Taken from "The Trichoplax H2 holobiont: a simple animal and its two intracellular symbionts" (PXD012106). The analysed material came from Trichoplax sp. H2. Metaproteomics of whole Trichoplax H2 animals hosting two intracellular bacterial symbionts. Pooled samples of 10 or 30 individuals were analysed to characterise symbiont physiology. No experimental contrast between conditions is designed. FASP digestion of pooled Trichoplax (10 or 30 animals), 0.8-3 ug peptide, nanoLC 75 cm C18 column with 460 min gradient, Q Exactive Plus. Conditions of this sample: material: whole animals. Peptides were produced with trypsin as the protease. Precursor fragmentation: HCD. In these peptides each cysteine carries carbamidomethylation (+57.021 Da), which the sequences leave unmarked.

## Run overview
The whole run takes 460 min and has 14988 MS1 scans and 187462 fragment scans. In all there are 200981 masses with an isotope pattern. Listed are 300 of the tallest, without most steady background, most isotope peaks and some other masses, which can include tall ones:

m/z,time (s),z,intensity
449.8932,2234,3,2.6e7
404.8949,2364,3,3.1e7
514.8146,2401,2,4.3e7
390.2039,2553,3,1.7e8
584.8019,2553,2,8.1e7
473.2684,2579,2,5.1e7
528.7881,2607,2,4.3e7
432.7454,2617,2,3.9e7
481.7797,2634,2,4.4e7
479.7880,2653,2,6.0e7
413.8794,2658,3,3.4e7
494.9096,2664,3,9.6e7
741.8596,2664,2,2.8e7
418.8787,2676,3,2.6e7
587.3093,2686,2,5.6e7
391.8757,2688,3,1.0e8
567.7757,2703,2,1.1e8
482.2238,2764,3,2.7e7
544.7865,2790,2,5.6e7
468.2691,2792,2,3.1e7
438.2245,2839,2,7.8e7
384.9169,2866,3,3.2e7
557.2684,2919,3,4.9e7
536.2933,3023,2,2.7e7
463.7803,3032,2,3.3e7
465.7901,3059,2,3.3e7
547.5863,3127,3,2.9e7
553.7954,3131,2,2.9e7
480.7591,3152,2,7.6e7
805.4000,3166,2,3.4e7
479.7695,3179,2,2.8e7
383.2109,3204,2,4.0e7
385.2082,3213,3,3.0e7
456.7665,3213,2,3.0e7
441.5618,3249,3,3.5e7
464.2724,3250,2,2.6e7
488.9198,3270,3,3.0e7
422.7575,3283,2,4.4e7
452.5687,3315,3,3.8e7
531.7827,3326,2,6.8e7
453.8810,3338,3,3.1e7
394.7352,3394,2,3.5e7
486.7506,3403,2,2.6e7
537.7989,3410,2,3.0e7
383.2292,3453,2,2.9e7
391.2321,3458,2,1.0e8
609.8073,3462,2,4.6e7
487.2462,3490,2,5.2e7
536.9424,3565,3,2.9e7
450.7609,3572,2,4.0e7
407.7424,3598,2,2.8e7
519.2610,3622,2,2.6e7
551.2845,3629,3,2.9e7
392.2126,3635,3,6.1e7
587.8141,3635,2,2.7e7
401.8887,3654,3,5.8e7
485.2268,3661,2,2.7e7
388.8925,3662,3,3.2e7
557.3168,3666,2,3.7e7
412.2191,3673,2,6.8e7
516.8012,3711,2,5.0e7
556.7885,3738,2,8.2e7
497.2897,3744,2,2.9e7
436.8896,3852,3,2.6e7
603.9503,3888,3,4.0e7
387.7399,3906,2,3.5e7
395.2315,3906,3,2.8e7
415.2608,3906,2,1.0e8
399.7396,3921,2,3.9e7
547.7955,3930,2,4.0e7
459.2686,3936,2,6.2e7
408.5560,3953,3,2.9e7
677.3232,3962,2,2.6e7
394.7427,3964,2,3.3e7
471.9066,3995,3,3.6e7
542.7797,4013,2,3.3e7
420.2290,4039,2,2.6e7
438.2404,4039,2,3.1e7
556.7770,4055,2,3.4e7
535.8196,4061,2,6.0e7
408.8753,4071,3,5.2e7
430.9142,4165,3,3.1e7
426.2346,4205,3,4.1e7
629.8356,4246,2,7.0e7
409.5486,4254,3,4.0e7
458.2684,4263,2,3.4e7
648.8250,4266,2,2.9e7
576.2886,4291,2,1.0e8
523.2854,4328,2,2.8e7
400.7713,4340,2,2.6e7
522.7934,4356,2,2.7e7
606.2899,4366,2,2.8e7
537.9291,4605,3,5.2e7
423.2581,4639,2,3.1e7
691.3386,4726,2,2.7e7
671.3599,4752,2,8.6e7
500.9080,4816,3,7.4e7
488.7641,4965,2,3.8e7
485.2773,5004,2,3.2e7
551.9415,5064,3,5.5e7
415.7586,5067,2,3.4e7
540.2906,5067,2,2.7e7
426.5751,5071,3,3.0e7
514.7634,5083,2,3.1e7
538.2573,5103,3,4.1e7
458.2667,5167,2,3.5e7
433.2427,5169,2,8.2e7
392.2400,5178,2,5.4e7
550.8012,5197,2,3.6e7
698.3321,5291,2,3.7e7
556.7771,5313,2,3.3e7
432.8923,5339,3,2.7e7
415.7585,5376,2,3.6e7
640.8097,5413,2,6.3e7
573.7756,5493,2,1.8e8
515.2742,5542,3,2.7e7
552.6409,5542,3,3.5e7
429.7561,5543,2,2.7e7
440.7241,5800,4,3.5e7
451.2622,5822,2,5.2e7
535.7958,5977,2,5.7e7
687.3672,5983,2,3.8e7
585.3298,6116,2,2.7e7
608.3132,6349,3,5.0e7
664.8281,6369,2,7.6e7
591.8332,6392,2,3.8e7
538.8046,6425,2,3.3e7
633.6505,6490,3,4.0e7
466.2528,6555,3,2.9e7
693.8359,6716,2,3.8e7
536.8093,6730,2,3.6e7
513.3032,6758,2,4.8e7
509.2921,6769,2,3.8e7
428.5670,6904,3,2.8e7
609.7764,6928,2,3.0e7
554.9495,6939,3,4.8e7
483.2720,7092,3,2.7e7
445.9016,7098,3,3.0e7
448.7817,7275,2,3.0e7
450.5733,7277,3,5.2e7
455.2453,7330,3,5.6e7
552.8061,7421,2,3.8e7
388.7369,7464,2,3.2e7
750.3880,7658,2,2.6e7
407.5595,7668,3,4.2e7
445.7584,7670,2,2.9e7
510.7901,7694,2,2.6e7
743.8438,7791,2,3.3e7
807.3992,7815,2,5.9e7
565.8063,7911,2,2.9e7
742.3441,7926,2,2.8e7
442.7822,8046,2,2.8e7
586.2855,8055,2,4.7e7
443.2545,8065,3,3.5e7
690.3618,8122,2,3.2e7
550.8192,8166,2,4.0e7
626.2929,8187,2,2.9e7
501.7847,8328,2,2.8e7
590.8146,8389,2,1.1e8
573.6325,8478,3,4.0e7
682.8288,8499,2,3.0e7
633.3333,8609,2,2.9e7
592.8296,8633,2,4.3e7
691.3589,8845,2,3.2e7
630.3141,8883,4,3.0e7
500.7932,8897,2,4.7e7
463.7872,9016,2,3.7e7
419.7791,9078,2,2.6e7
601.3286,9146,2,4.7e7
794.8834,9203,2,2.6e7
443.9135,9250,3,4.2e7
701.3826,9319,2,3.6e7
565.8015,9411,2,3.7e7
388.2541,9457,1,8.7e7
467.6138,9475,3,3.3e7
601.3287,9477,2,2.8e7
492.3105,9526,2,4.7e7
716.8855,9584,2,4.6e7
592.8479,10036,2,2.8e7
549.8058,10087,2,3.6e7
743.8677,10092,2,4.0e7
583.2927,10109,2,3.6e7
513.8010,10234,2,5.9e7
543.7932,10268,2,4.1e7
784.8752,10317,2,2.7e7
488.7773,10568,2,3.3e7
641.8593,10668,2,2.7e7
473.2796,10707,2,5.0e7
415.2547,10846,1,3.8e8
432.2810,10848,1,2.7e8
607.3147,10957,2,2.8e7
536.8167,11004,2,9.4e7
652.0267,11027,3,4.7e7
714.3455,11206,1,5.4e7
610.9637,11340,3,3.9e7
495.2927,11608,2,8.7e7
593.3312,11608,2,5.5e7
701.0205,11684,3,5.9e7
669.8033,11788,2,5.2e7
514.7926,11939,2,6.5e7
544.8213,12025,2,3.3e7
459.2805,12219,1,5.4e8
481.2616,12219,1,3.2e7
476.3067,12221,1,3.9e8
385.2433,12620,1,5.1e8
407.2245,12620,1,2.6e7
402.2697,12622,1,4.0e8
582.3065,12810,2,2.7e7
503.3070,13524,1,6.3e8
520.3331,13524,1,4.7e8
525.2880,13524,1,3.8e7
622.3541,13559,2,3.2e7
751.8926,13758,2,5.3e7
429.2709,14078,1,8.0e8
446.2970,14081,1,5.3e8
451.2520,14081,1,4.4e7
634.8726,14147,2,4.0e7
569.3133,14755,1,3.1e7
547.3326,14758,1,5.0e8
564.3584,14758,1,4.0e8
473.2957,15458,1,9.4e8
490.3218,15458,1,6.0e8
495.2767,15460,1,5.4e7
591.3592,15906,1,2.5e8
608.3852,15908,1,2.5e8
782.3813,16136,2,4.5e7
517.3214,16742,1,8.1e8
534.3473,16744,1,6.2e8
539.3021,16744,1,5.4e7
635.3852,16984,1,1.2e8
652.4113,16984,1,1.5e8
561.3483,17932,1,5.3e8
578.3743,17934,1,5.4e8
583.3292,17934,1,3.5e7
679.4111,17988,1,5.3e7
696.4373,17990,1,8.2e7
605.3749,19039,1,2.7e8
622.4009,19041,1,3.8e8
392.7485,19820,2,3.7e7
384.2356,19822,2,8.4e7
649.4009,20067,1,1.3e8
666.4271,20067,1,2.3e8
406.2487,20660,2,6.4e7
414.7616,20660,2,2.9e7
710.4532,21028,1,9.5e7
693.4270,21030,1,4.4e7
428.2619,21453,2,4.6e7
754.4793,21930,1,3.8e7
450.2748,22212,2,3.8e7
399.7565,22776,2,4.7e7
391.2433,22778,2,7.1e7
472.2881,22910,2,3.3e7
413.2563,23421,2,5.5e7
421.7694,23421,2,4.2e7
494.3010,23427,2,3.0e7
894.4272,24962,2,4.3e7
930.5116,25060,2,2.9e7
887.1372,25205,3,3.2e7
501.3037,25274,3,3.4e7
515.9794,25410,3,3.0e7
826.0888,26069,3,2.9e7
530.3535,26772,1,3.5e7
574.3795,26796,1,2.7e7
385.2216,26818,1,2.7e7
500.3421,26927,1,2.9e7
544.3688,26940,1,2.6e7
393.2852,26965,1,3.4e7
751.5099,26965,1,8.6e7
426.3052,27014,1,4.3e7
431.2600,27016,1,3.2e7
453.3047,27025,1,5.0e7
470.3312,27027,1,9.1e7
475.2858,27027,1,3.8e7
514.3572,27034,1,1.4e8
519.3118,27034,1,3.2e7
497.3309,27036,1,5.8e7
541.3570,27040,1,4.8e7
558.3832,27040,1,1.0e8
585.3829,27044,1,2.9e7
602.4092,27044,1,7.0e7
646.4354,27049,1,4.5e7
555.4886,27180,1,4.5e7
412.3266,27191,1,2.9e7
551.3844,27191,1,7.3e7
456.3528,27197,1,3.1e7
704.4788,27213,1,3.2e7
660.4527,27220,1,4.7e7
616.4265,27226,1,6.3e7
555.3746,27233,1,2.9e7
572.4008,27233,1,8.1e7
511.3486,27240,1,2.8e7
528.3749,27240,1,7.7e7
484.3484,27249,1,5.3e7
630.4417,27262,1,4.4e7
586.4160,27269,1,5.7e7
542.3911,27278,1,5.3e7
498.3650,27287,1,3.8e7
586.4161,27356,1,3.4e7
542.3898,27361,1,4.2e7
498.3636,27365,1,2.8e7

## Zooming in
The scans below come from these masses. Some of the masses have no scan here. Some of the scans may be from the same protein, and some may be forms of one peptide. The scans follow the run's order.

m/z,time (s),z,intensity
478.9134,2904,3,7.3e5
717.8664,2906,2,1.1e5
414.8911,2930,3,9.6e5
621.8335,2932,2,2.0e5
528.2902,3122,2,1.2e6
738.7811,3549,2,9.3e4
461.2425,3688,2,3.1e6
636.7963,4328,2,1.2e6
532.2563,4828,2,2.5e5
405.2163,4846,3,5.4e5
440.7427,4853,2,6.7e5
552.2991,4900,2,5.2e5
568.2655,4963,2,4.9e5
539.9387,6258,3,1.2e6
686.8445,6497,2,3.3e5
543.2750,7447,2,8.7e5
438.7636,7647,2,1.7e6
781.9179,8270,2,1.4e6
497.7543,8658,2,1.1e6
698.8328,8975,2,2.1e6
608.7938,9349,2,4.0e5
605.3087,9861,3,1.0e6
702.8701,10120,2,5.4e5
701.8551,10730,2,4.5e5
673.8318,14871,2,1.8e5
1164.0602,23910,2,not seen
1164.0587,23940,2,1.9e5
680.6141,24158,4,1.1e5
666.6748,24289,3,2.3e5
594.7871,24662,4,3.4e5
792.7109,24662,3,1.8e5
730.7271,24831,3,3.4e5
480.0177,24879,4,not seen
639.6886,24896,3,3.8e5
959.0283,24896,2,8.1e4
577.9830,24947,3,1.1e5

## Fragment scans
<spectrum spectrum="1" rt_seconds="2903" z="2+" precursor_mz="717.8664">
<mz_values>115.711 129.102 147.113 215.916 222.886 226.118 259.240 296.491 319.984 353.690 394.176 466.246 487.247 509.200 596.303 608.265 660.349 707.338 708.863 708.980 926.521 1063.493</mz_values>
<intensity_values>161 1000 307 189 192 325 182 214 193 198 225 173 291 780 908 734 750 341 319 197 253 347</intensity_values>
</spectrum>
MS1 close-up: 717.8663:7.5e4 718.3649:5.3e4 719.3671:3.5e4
Best candidate: DKKDQLVVDCSK (prob. 0.99)
Ion assignments:
mz,ion
129.102,y1-H2O
147.113,y1
226.118,b2-H2O
394.176,y3
487.247,b4
509.200,y4
596.303,y10 2+
608.265,y5
660.349,y11 2+
707.338,y6
708.863,p-H2O 2+
926.521,b8
1063.493,y9

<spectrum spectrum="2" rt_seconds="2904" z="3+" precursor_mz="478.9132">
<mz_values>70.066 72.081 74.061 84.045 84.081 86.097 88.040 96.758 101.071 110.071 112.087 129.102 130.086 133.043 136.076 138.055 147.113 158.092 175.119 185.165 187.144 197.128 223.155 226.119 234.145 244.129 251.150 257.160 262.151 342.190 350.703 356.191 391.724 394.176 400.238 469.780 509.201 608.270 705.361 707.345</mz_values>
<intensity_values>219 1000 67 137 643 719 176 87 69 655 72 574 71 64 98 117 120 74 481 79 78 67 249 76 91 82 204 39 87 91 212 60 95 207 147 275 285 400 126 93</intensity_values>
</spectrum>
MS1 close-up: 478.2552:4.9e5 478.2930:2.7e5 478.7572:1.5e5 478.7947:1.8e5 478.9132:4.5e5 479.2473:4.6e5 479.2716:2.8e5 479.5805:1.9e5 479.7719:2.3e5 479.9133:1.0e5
The same neutral mass as scan 1, at another charge and at about the same time. Shared peaks include that scan's y1, y3, y4, y5 and y6.
Best candidate: DKKDQLVVDCSK (prob. 0.99)
Ion assignments:
mz,ion
72.081,imm V
74.061,y1 2+
84.045,imm Q-NH3
84.081,imm K-NH3
86.097,imm L/I
88.040,a1
101.071,imm Q
129.102,y1-H2O
130.086,y1-NH3
133.043,imm C(cam)
147.113,y1
226.119,b2-H2O
234.145,y2
244.129,b2
356.191,b6-NH3 2+
394.176,y3
509.201,y4
608.270,y5
707.345,y6

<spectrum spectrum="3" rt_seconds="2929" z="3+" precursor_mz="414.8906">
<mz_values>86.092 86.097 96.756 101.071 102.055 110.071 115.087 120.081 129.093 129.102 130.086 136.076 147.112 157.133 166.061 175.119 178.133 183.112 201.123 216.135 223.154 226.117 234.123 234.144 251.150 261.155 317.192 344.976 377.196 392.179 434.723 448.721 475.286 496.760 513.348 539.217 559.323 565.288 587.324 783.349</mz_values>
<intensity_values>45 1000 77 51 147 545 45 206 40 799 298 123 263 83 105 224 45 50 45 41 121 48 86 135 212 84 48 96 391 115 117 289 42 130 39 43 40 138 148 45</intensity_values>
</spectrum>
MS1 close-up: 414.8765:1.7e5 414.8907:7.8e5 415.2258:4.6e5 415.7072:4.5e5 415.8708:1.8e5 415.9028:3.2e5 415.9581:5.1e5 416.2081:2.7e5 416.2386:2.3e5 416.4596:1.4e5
Best candidate: LHDRYPNLSK (prob. 0.99)
Ion assignments:
mz,ion
86.097,imm L/I
110.071,imm H
129.102,y1-H2O
130.086,y1-NH3
136.076,imm Y
147.112,y1
183.112,internal-LS-H2O
201.123,internal-LS
216.135,y2-H2O
223.154,a2
234.144,y2
251.150,b2
377.196,y9 3+
448.721,b7 2+
496.760,y8 2+
565.288,y9 2+

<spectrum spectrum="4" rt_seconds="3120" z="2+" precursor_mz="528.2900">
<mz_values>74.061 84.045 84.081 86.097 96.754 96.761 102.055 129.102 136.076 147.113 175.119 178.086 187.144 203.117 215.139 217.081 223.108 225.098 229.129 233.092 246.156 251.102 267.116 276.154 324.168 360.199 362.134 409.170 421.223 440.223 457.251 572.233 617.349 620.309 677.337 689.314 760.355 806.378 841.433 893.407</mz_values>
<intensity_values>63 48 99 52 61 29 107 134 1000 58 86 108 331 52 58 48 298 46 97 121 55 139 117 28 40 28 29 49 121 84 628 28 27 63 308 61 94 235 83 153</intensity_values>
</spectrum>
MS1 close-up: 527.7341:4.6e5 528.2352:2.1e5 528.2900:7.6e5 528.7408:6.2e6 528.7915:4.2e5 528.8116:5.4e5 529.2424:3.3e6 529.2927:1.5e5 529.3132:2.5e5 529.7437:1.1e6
Best candidate: TISHVIEEK (prob. 0.99)
Ion assignments:
mz,ion
74.061,a1
84.045,imm E-H2O
84.081,imm K-NH3
86.097,imm L/I
102.055,imm E
129.102,y1-H2O
147.113,y1
187.144,a2
215.139,b2
276.154,y2
421.223,y7 2+
617.349,y5
841.433,y7
Looks chimeric with: YSEGYPGQR, charge 2, m/z 528.74; its peaks: y1 175.119, b2 251.102, y3 360.199, y4 457.251, y5 620.309, y6 677.337, y7 806.378, y8 893.407

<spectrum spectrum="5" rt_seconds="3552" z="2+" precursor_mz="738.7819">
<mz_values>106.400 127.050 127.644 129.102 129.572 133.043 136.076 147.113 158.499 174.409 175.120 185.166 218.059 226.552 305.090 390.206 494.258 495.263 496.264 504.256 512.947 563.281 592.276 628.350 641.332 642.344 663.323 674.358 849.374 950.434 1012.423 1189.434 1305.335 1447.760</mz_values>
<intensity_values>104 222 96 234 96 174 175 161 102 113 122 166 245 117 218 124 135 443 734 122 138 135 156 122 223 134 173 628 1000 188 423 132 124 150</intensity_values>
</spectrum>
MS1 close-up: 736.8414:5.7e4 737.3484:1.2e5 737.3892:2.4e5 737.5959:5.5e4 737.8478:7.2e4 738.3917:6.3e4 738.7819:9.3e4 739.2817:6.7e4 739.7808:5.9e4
Best candidate: CGSCYGAENAEMK (prob. 0.99)
Ion assignments:
mz,ion
129.102,y1-H2O
133.043,a1
136.076,imm Y
147.113,y1
218.059,b2
305.090,b3
592.276,y5
849.374,y8
1012.423,y9

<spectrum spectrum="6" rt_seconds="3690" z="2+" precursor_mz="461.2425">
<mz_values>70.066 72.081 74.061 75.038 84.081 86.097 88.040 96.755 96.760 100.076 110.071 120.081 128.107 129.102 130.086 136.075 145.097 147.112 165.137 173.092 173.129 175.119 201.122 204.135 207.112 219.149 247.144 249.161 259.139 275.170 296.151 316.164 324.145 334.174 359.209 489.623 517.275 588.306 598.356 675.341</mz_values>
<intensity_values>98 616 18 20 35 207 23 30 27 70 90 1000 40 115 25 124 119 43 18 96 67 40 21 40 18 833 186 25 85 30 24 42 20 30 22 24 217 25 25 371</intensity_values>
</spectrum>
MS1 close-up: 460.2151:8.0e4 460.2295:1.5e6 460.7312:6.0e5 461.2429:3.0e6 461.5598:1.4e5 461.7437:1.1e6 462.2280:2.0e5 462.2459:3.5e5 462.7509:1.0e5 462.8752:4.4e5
Best candidate: FVSAPSTGR (prob. 0.95)
Ion assignments:
mz,ion
70.066,imm P
72.081,imm V
74.061,imm T
120.081,imm F
175.119,y1
219.149,a2
247.144,b2
259.139,y5 2+
316.164,b3-H2O
334.174,b3
517.275,y5
588.306,y6
675.341,y7

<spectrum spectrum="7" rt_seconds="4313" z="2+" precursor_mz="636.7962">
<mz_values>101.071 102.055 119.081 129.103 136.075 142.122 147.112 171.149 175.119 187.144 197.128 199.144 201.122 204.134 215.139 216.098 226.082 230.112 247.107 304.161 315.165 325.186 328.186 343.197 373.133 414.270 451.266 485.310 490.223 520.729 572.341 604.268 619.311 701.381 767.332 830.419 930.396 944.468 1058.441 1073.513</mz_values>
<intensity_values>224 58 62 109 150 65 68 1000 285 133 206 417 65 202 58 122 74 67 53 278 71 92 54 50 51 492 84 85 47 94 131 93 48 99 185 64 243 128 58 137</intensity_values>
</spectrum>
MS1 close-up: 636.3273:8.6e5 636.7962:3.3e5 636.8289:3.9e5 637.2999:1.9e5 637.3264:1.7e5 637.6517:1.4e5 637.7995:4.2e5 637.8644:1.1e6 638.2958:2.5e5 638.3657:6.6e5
Best candidate: LTQYYNADER (prob. 0.99)
Ion assignments:
mz,ion
101.071,imm Q
102.055,imm E
136.075,imm Y
175.119,y1
187.144,a2
197.128,b2-H2O
215.139,b2
304.161,y2
325.186,b3-H2O
343.197,b3
490.223,y4
520.729,y8-H2O 2+
604.268,y5
767.332,y6
930.396,y7
Looks chimeric with: VVENEESAPLGK, charge 2, m/z 636.33; its peaks: y1 147.112, b2 199.144, y2 204.134, b3 328.186, y4 414.270, y5 485.310, y6 572.341, y7 701.381, y8 830.419, y9 944.468, y10 1073.513

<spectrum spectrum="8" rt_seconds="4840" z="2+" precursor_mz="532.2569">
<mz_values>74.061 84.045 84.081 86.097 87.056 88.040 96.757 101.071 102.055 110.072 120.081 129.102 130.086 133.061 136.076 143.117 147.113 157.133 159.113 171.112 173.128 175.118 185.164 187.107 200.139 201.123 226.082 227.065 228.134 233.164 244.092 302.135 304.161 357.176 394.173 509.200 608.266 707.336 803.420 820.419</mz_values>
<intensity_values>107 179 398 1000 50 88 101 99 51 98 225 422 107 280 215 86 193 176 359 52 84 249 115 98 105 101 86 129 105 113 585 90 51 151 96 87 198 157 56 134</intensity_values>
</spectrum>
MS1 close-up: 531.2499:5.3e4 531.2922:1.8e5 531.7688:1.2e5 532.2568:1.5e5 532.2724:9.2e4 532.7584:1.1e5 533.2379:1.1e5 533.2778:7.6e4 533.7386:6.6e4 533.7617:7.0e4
Compared with scan 2, this peptide measures about 371.22 Da lighter. Shared peaks include that scan's y1, y3, y4, y5 and y6.
Best candidate: DQLVVDCSK (prob. 0.99)
Ion assignments:
mz,ion
84.045,imm Q-NH3
84.081,imm K-NH3
86.097,imm L/I
88.040,a1
101.071,imm Q
129.102,y1-H2O
130.086,y1-NH3
147.113,y1
226.082,b2-H2O
227.065,b2-NH3
244.092,b2
357.176,b3
394.173,y3
509.200,y4
608.266,y5
707.336,y6
820.419,y7

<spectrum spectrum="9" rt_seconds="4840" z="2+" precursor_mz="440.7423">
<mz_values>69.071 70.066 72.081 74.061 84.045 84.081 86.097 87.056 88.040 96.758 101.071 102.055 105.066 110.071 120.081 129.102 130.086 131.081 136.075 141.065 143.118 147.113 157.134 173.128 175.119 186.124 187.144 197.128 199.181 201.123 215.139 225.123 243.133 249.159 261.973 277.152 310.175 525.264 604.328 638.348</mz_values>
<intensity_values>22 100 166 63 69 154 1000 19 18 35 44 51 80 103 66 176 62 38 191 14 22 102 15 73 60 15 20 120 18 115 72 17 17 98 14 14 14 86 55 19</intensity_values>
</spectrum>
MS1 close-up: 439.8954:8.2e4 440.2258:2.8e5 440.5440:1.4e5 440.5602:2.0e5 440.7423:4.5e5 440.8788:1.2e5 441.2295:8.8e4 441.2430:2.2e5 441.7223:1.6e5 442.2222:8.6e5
Best candidate: ELITNYK (prob. 0.55)
Ion assignments:
mz,ion
74.061,imm T
84.045,imm E-H2O
84.081,imm K-NH3
86.097,imm L/I
87.056,imm N
102.055,a1
129.102,y1-H2O
130.086,y1-NH3
136.075,imm Y
147.113,y1
215.139,a2
225.123,b2-H2O
243.133,b2
310.175,y2
525.264,y4
638.348,y5

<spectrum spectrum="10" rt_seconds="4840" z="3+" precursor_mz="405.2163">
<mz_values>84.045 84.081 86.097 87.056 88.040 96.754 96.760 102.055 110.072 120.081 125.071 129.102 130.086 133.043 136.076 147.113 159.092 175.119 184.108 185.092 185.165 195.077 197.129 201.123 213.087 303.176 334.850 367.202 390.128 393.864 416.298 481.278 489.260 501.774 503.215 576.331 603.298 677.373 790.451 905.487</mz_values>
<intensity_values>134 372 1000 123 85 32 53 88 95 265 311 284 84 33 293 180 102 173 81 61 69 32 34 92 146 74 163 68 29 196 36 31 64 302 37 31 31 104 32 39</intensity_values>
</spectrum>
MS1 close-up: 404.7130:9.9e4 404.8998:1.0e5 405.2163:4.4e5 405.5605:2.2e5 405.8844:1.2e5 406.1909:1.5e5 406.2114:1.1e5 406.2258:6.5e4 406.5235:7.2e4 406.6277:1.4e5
Best candidate: NPPDITCLRK (prob. 0.99)
Ion assignments:
mz,ion
84.081,imm K-NH3
86.097,imm L/I
87.056,a1
88.040,imm D
129.102,y1-H2O
130.086,y1-NH3
133.043,imm C(cam)
147.113,y1
184.108,a2
195.077,b2-NH3
334.850,y8 3+
367.202,y9 3+
416.298,y3
501.774,y8 2+
576.331,y4
677.373,y5
905.487,y7

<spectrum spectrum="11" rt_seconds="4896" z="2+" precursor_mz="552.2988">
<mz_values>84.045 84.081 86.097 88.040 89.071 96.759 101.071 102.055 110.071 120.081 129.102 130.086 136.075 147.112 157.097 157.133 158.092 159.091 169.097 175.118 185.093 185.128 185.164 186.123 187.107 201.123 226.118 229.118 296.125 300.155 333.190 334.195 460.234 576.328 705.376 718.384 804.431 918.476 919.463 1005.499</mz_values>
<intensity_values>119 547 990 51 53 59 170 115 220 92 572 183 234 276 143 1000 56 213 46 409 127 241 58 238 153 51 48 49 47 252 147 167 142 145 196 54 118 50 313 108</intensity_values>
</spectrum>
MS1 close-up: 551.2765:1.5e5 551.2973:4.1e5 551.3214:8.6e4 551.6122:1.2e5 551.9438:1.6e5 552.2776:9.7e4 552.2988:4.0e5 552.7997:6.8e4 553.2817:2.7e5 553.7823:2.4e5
Best candidate: AIDVECLKR (prob. 0.99)
Ion assignments:
mz,ion
84.045,imm E-H2O
84.081,imm K-NH3
86.097,imm L/I
88.040,imm D
102.055,imm E
157.133,a2
158.092,y1-NH3
175.118,y1
185.128,b2
201.123,internal-ID-CO
229.118,internal-ID
300.155,b3
460.234,y7 2+
576.328,y4
705.376,y5
804.431,y6
919.463,y7

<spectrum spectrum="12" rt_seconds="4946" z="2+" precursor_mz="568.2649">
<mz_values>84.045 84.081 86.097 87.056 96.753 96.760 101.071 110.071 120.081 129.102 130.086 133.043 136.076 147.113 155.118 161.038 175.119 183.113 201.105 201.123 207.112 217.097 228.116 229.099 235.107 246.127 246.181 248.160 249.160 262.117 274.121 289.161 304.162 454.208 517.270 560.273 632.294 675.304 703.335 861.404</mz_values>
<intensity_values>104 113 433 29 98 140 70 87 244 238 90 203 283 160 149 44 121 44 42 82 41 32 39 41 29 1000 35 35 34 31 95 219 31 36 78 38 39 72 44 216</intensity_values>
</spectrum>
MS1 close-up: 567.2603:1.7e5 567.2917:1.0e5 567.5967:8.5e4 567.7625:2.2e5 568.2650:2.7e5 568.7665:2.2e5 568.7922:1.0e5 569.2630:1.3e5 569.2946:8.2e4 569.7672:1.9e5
Best candidate: CISAADIDNR isolated at M+1 (prob. 0.99)
Ion assignments:
mz,ion
86.097,imm L/I
87.056,imm N
133.043,a1
175.119,y1
183.113,internal-IS-H2O
201.123,internal-IS
246.127,a2
274.121,b2
289.161,y2
517.270,y4
632.294,y5
703.335,y6
861.404,y8

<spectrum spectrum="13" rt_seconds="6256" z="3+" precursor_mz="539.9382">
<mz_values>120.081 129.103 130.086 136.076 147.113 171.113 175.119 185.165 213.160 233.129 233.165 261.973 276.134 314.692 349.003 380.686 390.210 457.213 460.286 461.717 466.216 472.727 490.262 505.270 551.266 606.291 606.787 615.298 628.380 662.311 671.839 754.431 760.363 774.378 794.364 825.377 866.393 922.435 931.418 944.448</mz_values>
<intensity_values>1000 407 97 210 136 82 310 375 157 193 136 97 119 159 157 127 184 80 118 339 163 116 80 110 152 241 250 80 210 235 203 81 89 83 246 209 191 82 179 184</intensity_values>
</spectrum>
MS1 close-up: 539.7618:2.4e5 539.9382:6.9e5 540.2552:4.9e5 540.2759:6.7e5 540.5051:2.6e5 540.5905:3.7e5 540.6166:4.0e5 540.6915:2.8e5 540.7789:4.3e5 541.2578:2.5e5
Best candidate: AGFLQGIHSTTDSQR (prob. 0.99)
Ion assignments:
mz,ion
120.081,imm F
171.113,internal-GI
175.119,y1
276.134,b3
390.210,y3
457.213,y8-H2O 2+
466.216,y8 2+
551.266,y10 2+
606.787,y11-NH3 2+
615.298,y11 2+
671.839,y12 2+
794.364,y7
931.418,y8

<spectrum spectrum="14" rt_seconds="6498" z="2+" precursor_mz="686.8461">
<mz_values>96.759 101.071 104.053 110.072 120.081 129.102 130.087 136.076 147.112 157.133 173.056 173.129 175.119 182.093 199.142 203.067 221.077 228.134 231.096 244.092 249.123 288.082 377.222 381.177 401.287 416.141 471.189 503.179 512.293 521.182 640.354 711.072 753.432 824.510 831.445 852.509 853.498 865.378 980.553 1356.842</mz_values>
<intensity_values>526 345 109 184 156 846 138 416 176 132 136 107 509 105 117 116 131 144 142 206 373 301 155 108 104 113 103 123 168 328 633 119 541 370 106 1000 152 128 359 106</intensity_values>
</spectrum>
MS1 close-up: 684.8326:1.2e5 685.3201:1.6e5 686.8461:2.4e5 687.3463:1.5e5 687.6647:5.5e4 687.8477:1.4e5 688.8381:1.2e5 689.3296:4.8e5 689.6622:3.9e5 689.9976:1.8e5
Best candidate: RNQLQLVQDGDS (prob. 0.99)
Ion assignments:
mz,ion
101.071,imm Q
203.067,y2-H2O
221.077,y2
288.082,internal-DGD
377.222,b6 2+
416.141,internal-QDGD
503.179,y5-H2O
512.293,b4
521.182,y5
640.354,b5
753.432,b6
824.510,a7
852.509,b7
980.553,b8

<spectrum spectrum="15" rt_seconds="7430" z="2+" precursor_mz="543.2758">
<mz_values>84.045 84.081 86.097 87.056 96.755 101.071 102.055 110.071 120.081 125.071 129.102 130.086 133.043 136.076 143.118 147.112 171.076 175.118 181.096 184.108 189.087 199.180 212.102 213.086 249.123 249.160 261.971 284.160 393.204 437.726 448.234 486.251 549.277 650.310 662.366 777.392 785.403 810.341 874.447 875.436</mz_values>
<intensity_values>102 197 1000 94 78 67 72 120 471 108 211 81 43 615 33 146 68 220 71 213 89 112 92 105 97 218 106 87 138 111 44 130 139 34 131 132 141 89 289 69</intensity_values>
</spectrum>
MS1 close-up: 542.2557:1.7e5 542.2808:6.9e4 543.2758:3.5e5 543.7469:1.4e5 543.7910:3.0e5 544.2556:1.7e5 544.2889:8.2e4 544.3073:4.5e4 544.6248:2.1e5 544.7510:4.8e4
Relative to scan 10, the neutral mass is about 128.09 Da lighter. Shifted by that mass, divided by the ion's charge: scan 10's y4 to 448.234 (y3 here), y5 to 549.277 (y4 here), y7 to 777.392 (y6 here), y8 2+ to 437.726 (y7 2+ here).
Best candidate: NPPDITCLR (prob. 0.99)
Ion assignments:
mz,ion
86.097,imm L/I
87.056,a1
133.043,imm C(cam)
175.118,y1
184.108,a2
212.102,b2
213.086,internal-PD
437.726,y7 2+
448.234,y3
486.251,y8 2+
549.277,y4
662.366,y5
777.392,y6
874.447,y7

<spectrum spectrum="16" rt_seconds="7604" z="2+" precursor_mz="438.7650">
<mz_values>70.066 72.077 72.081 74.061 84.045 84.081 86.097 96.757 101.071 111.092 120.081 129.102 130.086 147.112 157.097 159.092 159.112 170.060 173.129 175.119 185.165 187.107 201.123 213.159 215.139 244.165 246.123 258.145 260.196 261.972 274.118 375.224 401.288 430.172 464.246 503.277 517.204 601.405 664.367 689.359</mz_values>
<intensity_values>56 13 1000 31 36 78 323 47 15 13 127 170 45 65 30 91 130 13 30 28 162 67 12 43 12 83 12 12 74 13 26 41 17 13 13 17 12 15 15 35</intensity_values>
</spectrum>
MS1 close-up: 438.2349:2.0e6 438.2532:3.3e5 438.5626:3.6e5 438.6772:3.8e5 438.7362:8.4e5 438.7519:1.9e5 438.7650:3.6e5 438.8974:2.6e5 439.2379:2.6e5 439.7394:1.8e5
Best candidate: LVSIGYPK (prob. 0.95)
Ion assignments:
mz,ion
70.066,imm P
72.081,imm V
84.081,imm K-NH3
86.097,imm L/I
129.102,y1-H2O
130.086,y1-NH3
147.112,y1
159.112,internal-VS-CO
173.129,internal-SI-CO
185.165,a2
187.107,internal-VS
201.123,internal-SI
213.159,b2
244.165,y2
258.145,internal-SIG
464.246,y4
664.367,y6

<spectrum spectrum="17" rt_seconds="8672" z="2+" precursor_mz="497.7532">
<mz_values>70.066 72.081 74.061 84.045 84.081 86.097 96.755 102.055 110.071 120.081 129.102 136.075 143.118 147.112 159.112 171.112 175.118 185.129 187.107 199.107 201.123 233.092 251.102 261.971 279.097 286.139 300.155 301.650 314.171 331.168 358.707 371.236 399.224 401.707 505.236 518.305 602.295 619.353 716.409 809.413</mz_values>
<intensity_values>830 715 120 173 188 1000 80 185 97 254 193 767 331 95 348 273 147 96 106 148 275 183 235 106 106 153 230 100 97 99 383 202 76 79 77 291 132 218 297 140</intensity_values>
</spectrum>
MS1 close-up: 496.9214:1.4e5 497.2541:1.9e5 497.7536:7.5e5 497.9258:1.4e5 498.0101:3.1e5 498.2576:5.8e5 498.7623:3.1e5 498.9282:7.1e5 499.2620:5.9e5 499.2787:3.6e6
Best candidate: YDPTFPVR (prob. 0.99)
Ion assignments:
mz,ion
70.066,imm P
72.081,imm V
74.061,imm T
120.081,imm F
136.075,imm Y
171.112,internal-PT-CO
175.118,y1
199.107,internal-PT
251.102,a2
279.097,b2
358.707,y6 2+
371.236,y3
518.305,y4
619.353,y5
716.409,y6

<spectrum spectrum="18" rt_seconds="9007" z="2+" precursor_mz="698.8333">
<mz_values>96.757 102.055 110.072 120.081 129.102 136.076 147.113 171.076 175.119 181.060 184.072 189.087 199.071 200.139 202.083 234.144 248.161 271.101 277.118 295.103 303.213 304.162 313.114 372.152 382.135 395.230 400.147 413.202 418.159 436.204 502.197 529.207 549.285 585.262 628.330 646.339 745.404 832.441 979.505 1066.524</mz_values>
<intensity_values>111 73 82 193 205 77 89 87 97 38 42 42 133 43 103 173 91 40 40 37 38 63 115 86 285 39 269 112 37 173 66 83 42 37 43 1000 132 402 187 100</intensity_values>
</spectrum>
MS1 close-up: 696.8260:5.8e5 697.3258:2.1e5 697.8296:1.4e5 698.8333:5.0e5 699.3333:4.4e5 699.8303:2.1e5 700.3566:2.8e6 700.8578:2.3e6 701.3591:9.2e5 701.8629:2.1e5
Best candidate: ESNSFSVPLSDSK (prob. 0.99)
Ion assignments:
mz,ion
102.055,a1
120.081,imm F
129.102,y1-H2O
147.113,y1
184.072,internal-SN-H2O
189.087,a2
199.071,b2-H2O
202.083,internal-SN
234.144,y2
313.114,b3-H2O
400.147,b4-H2O
413.202,internal-PLSD
418.159,b4
436.204,y4
549.285,y5
628.330,y6-H2O
646.339,y6
745.404,y7
832.441,y8
979.505,y9
1066.524,y10

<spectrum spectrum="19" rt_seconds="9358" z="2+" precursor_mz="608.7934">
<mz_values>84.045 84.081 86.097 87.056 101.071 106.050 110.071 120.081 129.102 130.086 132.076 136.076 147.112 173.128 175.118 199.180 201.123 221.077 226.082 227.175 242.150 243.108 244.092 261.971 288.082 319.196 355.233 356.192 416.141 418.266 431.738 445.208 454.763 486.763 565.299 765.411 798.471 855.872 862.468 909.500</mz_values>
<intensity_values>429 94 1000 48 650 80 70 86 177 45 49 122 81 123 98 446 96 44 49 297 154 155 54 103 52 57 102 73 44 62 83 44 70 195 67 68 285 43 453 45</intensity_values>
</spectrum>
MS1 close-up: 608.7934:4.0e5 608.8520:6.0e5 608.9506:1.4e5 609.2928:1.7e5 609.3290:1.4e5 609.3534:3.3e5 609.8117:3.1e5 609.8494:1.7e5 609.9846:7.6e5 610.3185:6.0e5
Best candidate: NQLQLVQDGDS (prob. 0.90)
Ion assignments:
mz,ion
84.045,imm Q-NH3
86.097,imm L/I
87.056,a1
101.071,imm Q
106.050,y1
221.077,y2
226.082,b2-NH3
243.108,b2
288.082,internal-DGD
355.233,internal-LQL
356.192,b3
416.141,internal-QDGD

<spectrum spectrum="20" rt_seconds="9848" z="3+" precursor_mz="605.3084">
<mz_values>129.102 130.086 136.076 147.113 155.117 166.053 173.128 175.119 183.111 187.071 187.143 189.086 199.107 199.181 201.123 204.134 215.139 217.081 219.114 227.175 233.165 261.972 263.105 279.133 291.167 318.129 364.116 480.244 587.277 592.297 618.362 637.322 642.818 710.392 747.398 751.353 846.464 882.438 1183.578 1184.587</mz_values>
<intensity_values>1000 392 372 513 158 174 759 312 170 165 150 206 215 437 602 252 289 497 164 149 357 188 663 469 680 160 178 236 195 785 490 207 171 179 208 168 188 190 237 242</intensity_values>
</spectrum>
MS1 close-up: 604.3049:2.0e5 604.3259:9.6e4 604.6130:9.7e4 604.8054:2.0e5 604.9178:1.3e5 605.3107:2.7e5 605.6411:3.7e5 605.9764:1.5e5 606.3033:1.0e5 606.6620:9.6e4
Best candidate: LSITDTPGFGDHVNNVK (prob. 0.90)
Ion assignments:
mz,ion
129.102,y1-H2O
130.086,y1-NH3
147.113,y1
173.128,a2
183.111,b2-H2O
201.123,b2
318.129,internal-TDT
592.297,y11 2+
642.818,y12 2+
710.392,y6
882.438,y8
1183.578,y11
1184.587,y11 13C

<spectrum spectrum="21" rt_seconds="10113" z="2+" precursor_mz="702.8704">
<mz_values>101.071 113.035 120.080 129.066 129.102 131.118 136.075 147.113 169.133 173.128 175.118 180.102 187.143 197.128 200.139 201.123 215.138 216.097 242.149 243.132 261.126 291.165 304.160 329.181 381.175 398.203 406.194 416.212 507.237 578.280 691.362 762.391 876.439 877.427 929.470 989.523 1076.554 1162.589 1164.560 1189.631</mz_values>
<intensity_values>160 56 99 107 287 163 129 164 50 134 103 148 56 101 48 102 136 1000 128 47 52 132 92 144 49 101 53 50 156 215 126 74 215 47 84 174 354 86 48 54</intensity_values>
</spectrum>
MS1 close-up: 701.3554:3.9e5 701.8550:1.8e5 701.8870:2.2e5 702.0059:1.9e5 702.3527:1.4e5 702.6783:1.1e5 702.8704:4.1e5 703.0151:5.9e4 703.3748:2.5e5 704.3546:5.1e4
Best candidate: TNLSLNALATDGSK (prob. 0.99)
Ion assignments:
mz,ion
129.102,y1-H2O
147.113,y1
173.128,internal-LS-CO
201.123,internal-LS
216.097,b2
291.165,y3
329.181,b3
398.203,b4-H2O
406.194,y4
416.212,b4
507.237,y5
578.280,y6
691.362,y7
762.391,y8
876.439,y9
989.523,y10
1076.554,y11
1189.631,y12

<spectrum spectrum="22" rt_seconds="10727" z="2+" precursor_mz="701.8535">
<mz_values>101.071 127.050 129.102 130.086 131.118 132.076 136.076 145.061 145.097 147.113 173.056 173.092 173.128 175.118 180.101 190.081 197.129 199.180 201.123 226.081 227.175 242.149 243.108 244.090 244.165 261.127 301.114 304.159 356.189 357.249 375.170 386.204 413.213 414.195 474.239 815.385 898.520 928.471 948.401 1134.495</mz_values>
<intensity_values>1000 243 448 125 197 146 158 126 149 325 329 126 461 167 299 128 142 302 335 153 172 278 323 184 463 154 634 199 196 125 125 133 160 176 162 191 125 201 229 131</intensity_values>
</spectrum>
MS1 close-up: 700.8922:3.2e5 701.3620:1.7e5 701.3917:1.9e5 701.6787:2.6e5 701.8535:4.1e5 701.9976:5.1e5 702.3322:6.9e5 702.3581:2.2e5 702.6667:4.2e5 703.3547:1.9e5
Best candidate: SDNSTIDDVVLPK (prob. 0.75)
Ion assignments:
mz,ion
129.102,y1-H2O
130.086,y1-NH3
147.113,y1
244.165,y2
357.249,y3
898.520,y8

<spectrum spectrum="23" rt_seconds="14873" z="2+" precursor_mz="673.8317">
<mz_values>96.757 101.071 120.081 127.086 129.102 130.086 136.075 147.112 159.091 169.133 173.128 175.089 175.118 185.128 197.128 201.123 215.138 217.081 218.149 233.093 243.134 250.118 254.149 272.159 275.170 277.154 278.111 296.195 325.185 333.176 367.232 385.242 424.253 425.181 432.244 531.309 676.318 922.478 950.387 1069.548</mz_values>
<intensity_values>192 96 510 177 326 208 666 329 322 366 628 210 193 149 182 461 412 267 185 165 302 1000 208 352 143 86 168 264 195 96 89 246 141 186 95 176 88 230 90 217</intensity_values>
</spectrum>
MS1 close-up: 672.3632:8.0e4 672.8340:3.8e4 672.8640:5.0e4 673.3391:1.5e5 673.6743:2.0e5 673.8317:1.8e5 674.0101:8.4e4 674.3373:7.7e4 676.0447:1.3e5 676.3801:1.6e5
Best candidate: NYFDYIVVDAK (prob. 0.99)
Ion assignments:
mz,ion
120.081,imm F
129.102,y1-H2O
130.086,y1-NH3
136.075,imm Y
147.112,y1
201.123,y2-NH3
218.149,y2
250.118,a2
277.154,internal-YI
278.111,b2
333.176,y3
425.181,b3
432.244,y4
531.309,y5
922.478,y8
1069.548,y9

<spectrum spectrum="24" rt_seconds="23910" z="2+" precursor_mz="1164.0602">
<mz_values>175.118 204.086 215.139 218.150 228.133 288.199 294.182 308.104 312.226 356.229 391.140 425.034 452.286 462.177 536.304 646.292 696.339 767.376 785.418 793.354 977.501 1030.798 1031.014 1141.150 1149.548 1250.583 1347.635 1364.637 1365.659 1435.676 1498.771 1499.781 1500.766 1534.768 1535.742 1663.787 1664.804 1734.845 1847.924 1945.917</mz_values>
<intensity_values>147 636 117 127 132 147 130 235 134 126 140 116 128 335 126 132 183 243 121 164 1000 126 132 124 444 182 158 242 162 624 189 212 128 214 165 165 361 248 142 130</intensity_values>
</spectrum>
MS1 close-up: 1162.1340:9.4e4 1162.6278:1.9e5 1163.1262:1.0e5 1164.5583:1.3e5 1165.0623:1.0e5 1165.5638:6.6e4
Best candidate: FCTALAEVANTGDPLACEIFK (prob. 0.99)
Ion assignments:
mz,ion
294.182,y2
308.104,b2
391.140,b3-H2O
462.177,b4-H2O
536.304,y4
646.292,b6-H2O
696.339,y5
767.376,y6
793.354,b7
977.501,y8
1149.548,y10
1347.635,y12-NH3
1364.637,y12
1435.676,y13
1534.768,y14
1663.787,y15
1734.845,y16
1847.924,y17

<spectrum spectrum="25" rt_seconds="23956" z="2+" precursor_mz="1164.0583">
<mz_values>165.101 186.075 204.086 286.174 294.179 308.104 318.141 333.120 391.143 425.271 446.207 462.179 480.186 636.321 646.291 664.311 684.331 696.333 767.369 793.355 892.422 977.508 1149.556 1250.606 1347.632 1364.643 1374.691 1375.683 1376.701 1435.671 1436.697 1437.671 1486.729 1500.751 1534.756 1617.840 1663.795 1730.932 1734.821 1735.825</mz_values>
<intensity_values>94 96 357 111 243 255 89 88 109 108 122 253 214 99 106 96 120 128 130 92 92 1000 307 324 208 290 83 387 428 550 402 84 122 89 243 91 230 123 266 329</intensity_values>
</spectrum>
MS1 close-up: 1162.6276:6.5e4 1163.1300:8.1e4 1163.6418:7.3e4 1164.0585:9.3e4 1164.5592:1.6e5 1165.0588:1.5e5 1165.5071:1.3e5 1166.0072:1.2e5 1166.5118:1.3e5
The same precursor as scan 24. Recurring here: that scan's y6, y8, y10, y12, y13, y14, y15 and y16.
Best candidate: FCTALAEVANTGDPLACEIFK (prob. 0.99)
Ion assignments:
mz,ion
286.174,internal-TAL
294.179,y2
308.104,b2
333.120,internal-CTA
391.143,b3-H2O
446.207,internal-CTAL
462.179,b4-H2O
480.186,b4
646.291,b6-H2O
664.311,b6
684.331,internal-PLACEI
696.333,y5
767.369,y6
793.355,b7
892.422,b8
977.508,y8
1149.556,y10
1250.606,y11
1347.632,y12-NH3
1364.643,y12
1435.671,y13
1534.756,y14
1663.795,y15
1734.821,y16
1735.825,y16 13C

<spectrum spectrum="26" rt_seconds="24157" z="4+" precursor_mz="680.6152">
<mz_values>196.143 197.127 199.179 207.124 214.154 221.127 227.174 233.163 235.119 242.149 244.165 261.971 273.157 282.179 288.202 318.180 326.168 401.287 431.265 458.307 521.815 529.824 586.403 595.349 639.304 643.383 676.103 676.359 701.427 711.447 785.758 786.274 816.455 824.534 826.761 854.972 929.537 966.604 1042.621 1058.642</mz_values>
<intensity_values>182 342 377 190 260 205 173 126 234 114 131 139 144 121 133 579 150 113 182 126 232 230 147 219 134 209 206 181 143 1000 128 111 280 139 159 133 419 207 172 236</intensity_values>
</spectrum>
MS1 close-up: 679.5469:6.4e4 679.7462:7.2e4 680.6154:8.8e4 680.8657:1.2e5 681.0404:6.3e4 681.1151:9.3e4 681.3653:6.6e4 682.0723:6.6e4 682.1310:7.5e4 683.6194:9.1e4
Best candidate: QITAENPEKYVEMQPHLPVLLNR (prob. 0.60)
Ion assignments:
mz,ion
214.154,a2
242.149,b2
326.168,b3-NH3
529.824,y9 2+
639.304,b6-H2O
676.103,p-H2O 4+
676.359,p-H2O 4+ 13C
711.447,y6
824.534,y7
826.761,y21 3+
1058.642,y9

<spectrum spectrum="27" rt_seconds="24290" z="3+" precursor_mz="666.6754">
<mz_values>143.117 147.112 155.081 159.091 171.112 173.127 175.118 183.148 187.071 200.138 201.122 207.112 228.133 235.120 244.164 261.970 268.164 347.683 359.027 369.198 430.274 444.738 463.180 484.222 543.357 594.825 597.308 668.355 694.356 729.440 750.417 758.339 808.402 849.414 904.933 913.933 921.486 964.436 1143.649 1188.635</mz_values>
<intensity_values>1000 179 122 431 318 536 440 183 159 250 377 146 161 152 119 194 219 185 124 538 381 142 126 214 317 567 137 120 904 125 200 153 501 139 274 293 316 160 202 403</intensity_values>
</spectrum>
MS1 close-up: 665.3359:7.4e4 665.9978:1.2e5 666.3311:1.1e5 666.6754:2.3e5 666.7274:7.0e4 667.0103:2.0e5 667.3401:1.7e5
Best candidate: LSFGEEFPGIINPLDGHR (prob. 0.99)
Ion assignments:
mz,ion
143.117,internal-GI-CO
155.081,internal-PG
171.112,internal-GI
173.127,a2
175.118,y1
187.071,internal-GE
200.138,internal-IN-CO
201.122,b2
228.133,internal-IN
268.164,internal-PGI
347.683,y6 2+
369.198,y3
463.180,internal-FGEE
484.222,y4
594.825,y11 2+
597.308,y5
668.355,y12 2+
694.356,y6
808.402,y7
921.486,y8
964.436,b9
1188.635,y11

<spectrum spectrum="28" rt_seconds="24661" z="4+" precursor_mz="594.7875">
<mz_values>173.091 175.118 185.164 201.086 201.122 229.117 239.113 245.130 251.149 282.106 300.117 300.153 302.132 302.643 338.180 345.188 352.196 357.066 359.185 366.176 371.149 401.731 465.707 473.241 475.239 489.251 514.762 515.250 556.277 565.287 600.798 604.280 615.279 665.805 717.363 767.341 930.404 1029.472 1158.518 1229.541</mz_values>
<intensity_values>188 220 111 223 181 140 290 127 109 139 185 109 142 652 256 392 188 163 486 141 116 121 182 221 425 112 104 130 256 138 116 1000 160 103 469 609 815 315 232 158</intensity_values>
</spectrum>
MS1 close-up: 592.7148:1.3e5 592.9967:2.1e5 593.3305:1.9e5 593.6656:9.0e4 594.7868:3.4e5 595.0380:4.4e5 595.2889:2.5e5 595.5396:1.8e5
Best candidate: THLHDLIDTTAEVYYEHYR (prob. 0.99)
Ion assignments:
mz,ion
173.091,internal-TA
175.118,y1
201.086,internal-AE
201.122,internal-DL-CO
229.117,internal-DL
239.113,b2
245.130,b4 2+
251.149,internal-HL
300.153,internal-AEV
302.132,internal-TAE
302.643,b5 2+
338.180,y2
352.196,b3
359.185,b6 2+
366.176,internal-LHD
465.707,y6 2+
473.241,b8 2+
475.239,y3
489.251,b4
514.762,b9-H2O 2+
565.287,b10-H2O 2+
600.798,b11-H2O 2+
604.280,b5
615.279,y9 2+
665.805,y10 2+
717.363,b6
767.341,y5
930.404,y6
1029.472,y7
1158.518,y8
1229.541,y9

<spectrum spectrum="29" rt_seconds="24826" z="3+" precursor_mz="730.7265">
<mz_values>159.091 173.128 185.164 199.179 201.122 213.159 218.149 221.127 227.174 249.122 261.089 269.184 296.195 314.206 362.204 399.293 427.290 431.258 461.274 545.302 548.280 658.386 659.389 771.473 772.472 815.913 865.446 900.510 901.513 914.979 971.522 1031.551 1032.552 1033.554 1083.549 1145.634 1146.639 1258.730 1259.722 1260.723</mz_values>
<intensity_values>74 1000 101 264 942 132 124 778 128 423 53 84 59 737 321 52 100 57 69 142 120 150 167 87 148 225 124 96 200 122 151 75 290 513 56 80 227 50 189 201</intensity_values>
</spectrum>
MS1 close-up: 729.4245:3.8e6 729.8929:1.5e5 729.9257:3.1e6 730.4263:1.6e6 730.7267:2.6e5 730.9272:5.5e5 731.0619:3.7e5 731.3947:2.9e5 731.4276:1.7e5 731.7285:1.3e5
Best candidate: TFLVVPEIDREMLVWSQK (prob. 0.90)
Ion assignments:
mz,ion
159.091,imm W
221.127,a2
249.122,b2
296.195,internal-VVP
362.204,b3
461.274,b4
548.280,y4
815.913,y13 2+
865.446,y14 2+
914.979,b15 2+
971.522,y16 2+

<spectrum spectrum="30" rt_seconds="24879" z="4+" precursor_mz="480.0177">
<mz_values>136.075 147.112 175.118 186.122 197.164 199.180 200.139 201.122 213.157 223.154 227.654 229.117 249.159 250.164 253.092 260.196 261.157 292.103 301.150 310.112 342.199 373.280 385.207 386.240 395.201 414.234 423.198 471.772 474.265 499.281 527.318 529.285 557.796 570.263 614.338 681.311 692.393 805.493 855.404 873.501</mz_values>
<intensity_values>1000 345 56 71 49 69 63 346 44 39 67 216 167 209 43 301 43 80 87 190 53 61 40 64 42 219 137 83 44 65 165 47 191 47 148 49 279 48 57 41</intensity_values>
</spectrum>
Best candidate: GKDILYLGDHIFGDILK (prob. 0.99)
Ion assignments:
mz,ion
136.075,imm Y
147.112,y1
186.122,b2
201.122,internal-DI-CO
229.117,internal-DI
253.092,internal-DH
260.196,y2
261.157,internal-IF
301.150,b3
310.112,internal-GDH
342.199,internal-DIL
373.280,y3
386.240,a4
414.234,b4
423.198,internal-LGDH
471.772,y8 2+
527.318,b5
529.285,y9 2+
557.796,y10 2+
614.338,y11 2+
692.393,y6

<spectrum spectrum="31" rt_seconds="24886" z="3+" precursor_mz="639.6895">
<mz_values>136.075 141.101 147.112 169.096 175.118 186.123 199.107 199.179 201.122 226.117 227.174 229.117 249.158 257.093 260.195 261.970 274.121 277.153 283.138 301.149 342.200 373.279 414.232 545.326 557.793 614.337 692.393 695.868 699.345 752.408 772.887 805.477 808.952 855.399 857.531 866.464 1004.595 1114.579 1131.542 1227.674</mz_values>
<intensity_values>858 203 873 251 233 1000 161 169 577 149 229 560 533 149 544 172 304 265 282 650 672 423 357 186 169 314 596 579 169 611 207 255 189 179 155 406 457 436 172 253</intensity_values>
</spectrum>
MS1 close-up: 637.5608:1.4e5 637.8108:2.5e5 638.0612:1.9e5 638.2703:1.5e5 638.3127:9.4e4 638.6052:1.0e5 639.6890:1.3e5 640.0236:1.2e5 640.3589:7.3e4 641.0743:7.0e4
The same neutral mass as scan 30, in a different charge state and at about the same time. Recurring here: scan 30's b3, b4, y1, y2, y3, y6, y10 2+ and y11 2+.
Best candidate: GKDILYLGDHIFGDILK (prob. 0.99)
Ion assignments:
mz,ion
136.075,imm Y
147.112,y1
169.096,b2-NH3
186.123,b2
199.107,b4-NH3 2+
199.179,internal-IL-CO
201.122,internal-DI-CO
227.174,internal-IL
229.117,internal-DI
249.158,internal-LY-CO
260.195,y2
277.153,internal-LY
283.138,b3-H2O
301.149,b3
342.200,internal-DIL
373.279,y3
414.232,b4
545.326,y5
557.793,y10 2+
614.337,y11 2+
692.393,y6
695.868,y12 2+
752.408,y13 2+
772.887,b14 2+
805.477,y7
808.952,y14 2+
866.464,y15 2+
1114.579,y10
1227.674,y11

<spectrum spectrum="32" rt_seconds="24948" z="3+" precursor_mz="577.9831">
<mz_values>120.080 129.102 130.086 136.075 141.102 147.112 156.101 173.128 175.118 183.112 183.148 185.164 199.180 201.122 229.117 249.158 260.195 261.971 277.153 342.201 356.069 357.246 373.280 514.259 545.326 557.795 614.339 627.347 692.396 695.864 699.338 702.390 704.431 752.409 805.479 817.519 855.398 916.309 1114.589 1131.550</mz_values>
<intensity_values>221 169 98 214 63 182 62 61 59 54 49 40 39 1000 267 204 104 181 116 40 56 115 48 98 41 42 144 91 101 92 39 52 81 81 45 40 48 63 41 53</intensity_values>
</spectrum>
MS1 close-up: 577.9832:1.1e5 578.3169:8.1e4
Against scan 30, this peptide measures about 185.11 Da lighter. The peaks in common include scan 30's y1, y2, y3, y6, y10 2+ and y11 2+. Moved by the same mass: that scan's b4 to 229.117 (b2 here), b5 to 342.201 (b3 here).
Best candidate: DILYLGDHIFGDILK (prob. 0.99)
Ion assignments:
mz,ion
120.080,imm F
129.102,y1-H2O
130.086,y1-NH3
136.075,imm Y
147.112,y1
201.122,a2
229.117,b2
249.158,internal-LY-CO
260.195,y2
277.153,internal-LY
342.201,b3
373.280,y3
545.326,y5
557.795,y10 2+
614.339,y11 2+
692.396,y6
695.864,y12 2+
752.409,y13 2+
805.479,y7
1114.589,y10

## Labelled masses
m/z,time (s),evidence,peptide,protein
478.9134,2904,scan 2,DKKDQLVVDCSK,N-acetyl-D-glucosamine kinase (B3S3J0)
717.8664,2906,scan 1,DKKDQLVVDCSK,N-acetyl-D-glucosamine kinase (B3S3J0)
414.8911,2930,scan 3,LHDRYPNLSK,N-acetyl-D-glucosamine kinase (B3S3J0)
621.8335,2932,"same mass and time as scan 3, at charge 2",LHDRYPNLSK,N-acetyl-D-glucosamine kinase (B3S3J0)
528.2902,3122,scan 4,TISHVIEEK,Septin-type G domain-containing protein (B3RMJ1)
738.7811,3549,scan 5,CGSCYGAENAEMK,Endoplasmic reticulum-Golgi intermediate compartment protein 3 (B3S2A1)
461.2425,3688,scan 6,FVSAPSTGR,Cytosolic purine 5'-nucleotidase (B3SB65)
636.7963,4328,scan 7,LTQYYNADER,Cytosolic purine 5'-nucleotidase (B3SB65)
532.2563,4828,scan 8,DQLVVDCSK,N-acetyl-D-glucosamine kinase (B3S3J0)
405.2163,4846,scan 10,NPPDITCLRK,Cytosolic purine 5'-nucleotidase (B3SB65)
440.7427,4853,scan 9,ELITNYK (uncertain),"Cytosolic purine 5'-nucleotidase (B3SB65), if the peptide is right"
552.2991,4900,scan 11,AIDVECLKR,Septin-type G domain-containing protein (B3RMJ1)
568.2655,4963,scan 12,CISAADIDNR isolated at M+1,Cytosolic purine 5'-nucleotidase (B3SB65)
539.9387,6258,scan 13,AGFLQGIHSTTDSQR,N-acetyl-D-glucosamine kinase (B3S3J0)
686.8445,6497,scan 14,RNQLQLVQDGDS,Septin-type G domain-containing protein (B3RMJ1)
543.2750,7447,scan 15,NPPDITCLR,Cytosolic purine 5'-nucleotidase (B3SB65)
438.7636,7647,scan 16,LVSIGYPK,Cytosolic purine 5'-nucleotidase (B3SB65)
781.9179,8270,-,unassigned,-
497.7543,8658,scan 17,YDPTFPVR,Cytosolic purine 5'-nucleotidase (B3SB65)
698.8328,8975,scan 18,ESNSFSVPLSDSK,Cytosolic purine 5'-nucleotidase (B3SB65)
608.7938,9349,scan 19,NQLQLVQDGDS,Septin-type G domain-containing protein (B3RMJ1)
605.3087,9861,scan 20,LSITDTPGFGDHVNNVK,Septin-type G domain-containing protein (B3RMJ1)
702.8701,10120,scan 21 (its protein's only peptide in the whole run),TNLSLNALATDGSK,Dehydrogenase/reductase SDR family protein 7-like (B3RMS7) (rests on one peptide)
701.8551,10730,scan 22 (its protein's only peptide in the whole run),SDNSTIDDVVLPK (uncertain),"BEACH domain-containing protein (B3RIQ0), if the peptide is right (rests on one peptide)"
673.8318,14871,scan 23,NYFDYIVVDAK,Cytosolic purine 5'-nucleotidase (B3SB65)
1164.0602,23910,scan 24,FCTALAEVANTGDPLACEIFK,N-acetyl-D-glucosamine kinase (B3S3J0)
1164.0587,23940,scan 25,FCTALAEVANTGDPLACEIFK,N-acetyl-D-glucosamine kinase (B3S3J0)
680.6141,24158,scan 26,QITAENPEKYVEMQPHLPVLLNR (uncertain),"Cytosolic purine 5'-nucleotidase (B3SB65), if the peptide is right"
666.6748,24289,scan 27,LSFGEEFPGIINPLDGHR,Endoplasmic reticulum-Golgi intermediate compartment protein 3 (B3S2A1)
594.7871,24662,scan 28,THLHDLIDTTAEVYYEHYR,Septin-type G domain-containing protein (B3RMJ1)
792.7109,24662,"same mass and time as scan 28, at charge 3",THLHDLIDTTAEVYYEHYR,Septin-type G domain-containing protein (B3RMJ1)
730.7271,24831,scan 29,TFLVVPEIDREMLVWSQK,Cytosolic purine 5'-nucleotidase (B3SB65)
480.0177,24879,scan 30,GKDILYLGDHIFGDILK,Cytosolic purine 5'-nucleotidase (B3SB65)
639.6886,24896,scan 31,GKDILYLGDHIFGDILK,Cytosolic purine 5'-nucleotidase (B3SB65)
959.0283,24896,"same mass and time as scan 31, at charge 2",GKDILYLGDHIFGDILK,Cytosolic purine 5'-nucleotidase (B3SB65)
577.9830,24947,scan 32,DILYLGDHIFGDILK,Cytosolic purine 5'-nucleotidase (B3SB65)

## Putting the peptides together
- Scans 1, 2, 3, 8, 13, 24 and 25: 5 peptides of N-acetyl-D-glucosamine kinase (TRIADDRAFT_58741, B3S3J0, Trichoplax adhaerens). These scans cover residues 92-101, 216-236, 281-295 and 320-331 of its 341 residues.
- Scans 4, 11, 14, 19, 20 and 28: 6 peptides of Septin-type G domain-containing protein (TRIADDRAFT_21019, B3RMJ1, Trichoplax adhaerens). These scans cover residues 84-92, 98-114, 164-172 and 284-314 of its 314 residues.
- Scans 5 and 27: 2 peptides of Endoplasmic reticulum-Golgi intermediate compartment protein 3 (TRIADDRAFT_37998, B3S2A1, Trichoplax adhaerens). These scans cover residues 129-141 and 237-254 of its 369 residues.
- Scans 6, 7, 10, 12, 15, 16, 17, 18, 23, 29, 30, 31 and 32: 12 peptides of Cytosolic purine 5'-nucleotidase (TRIADDRAFT_64353, B3SB65, Trichoplax adhaerens). These scans cover residues 7-26, 82-89, 97-104, 281-291, 344-360, 369-386, 412-421, 509-517 and 523-535 of its 582 residues. Scans 9 and 26 may belong here too.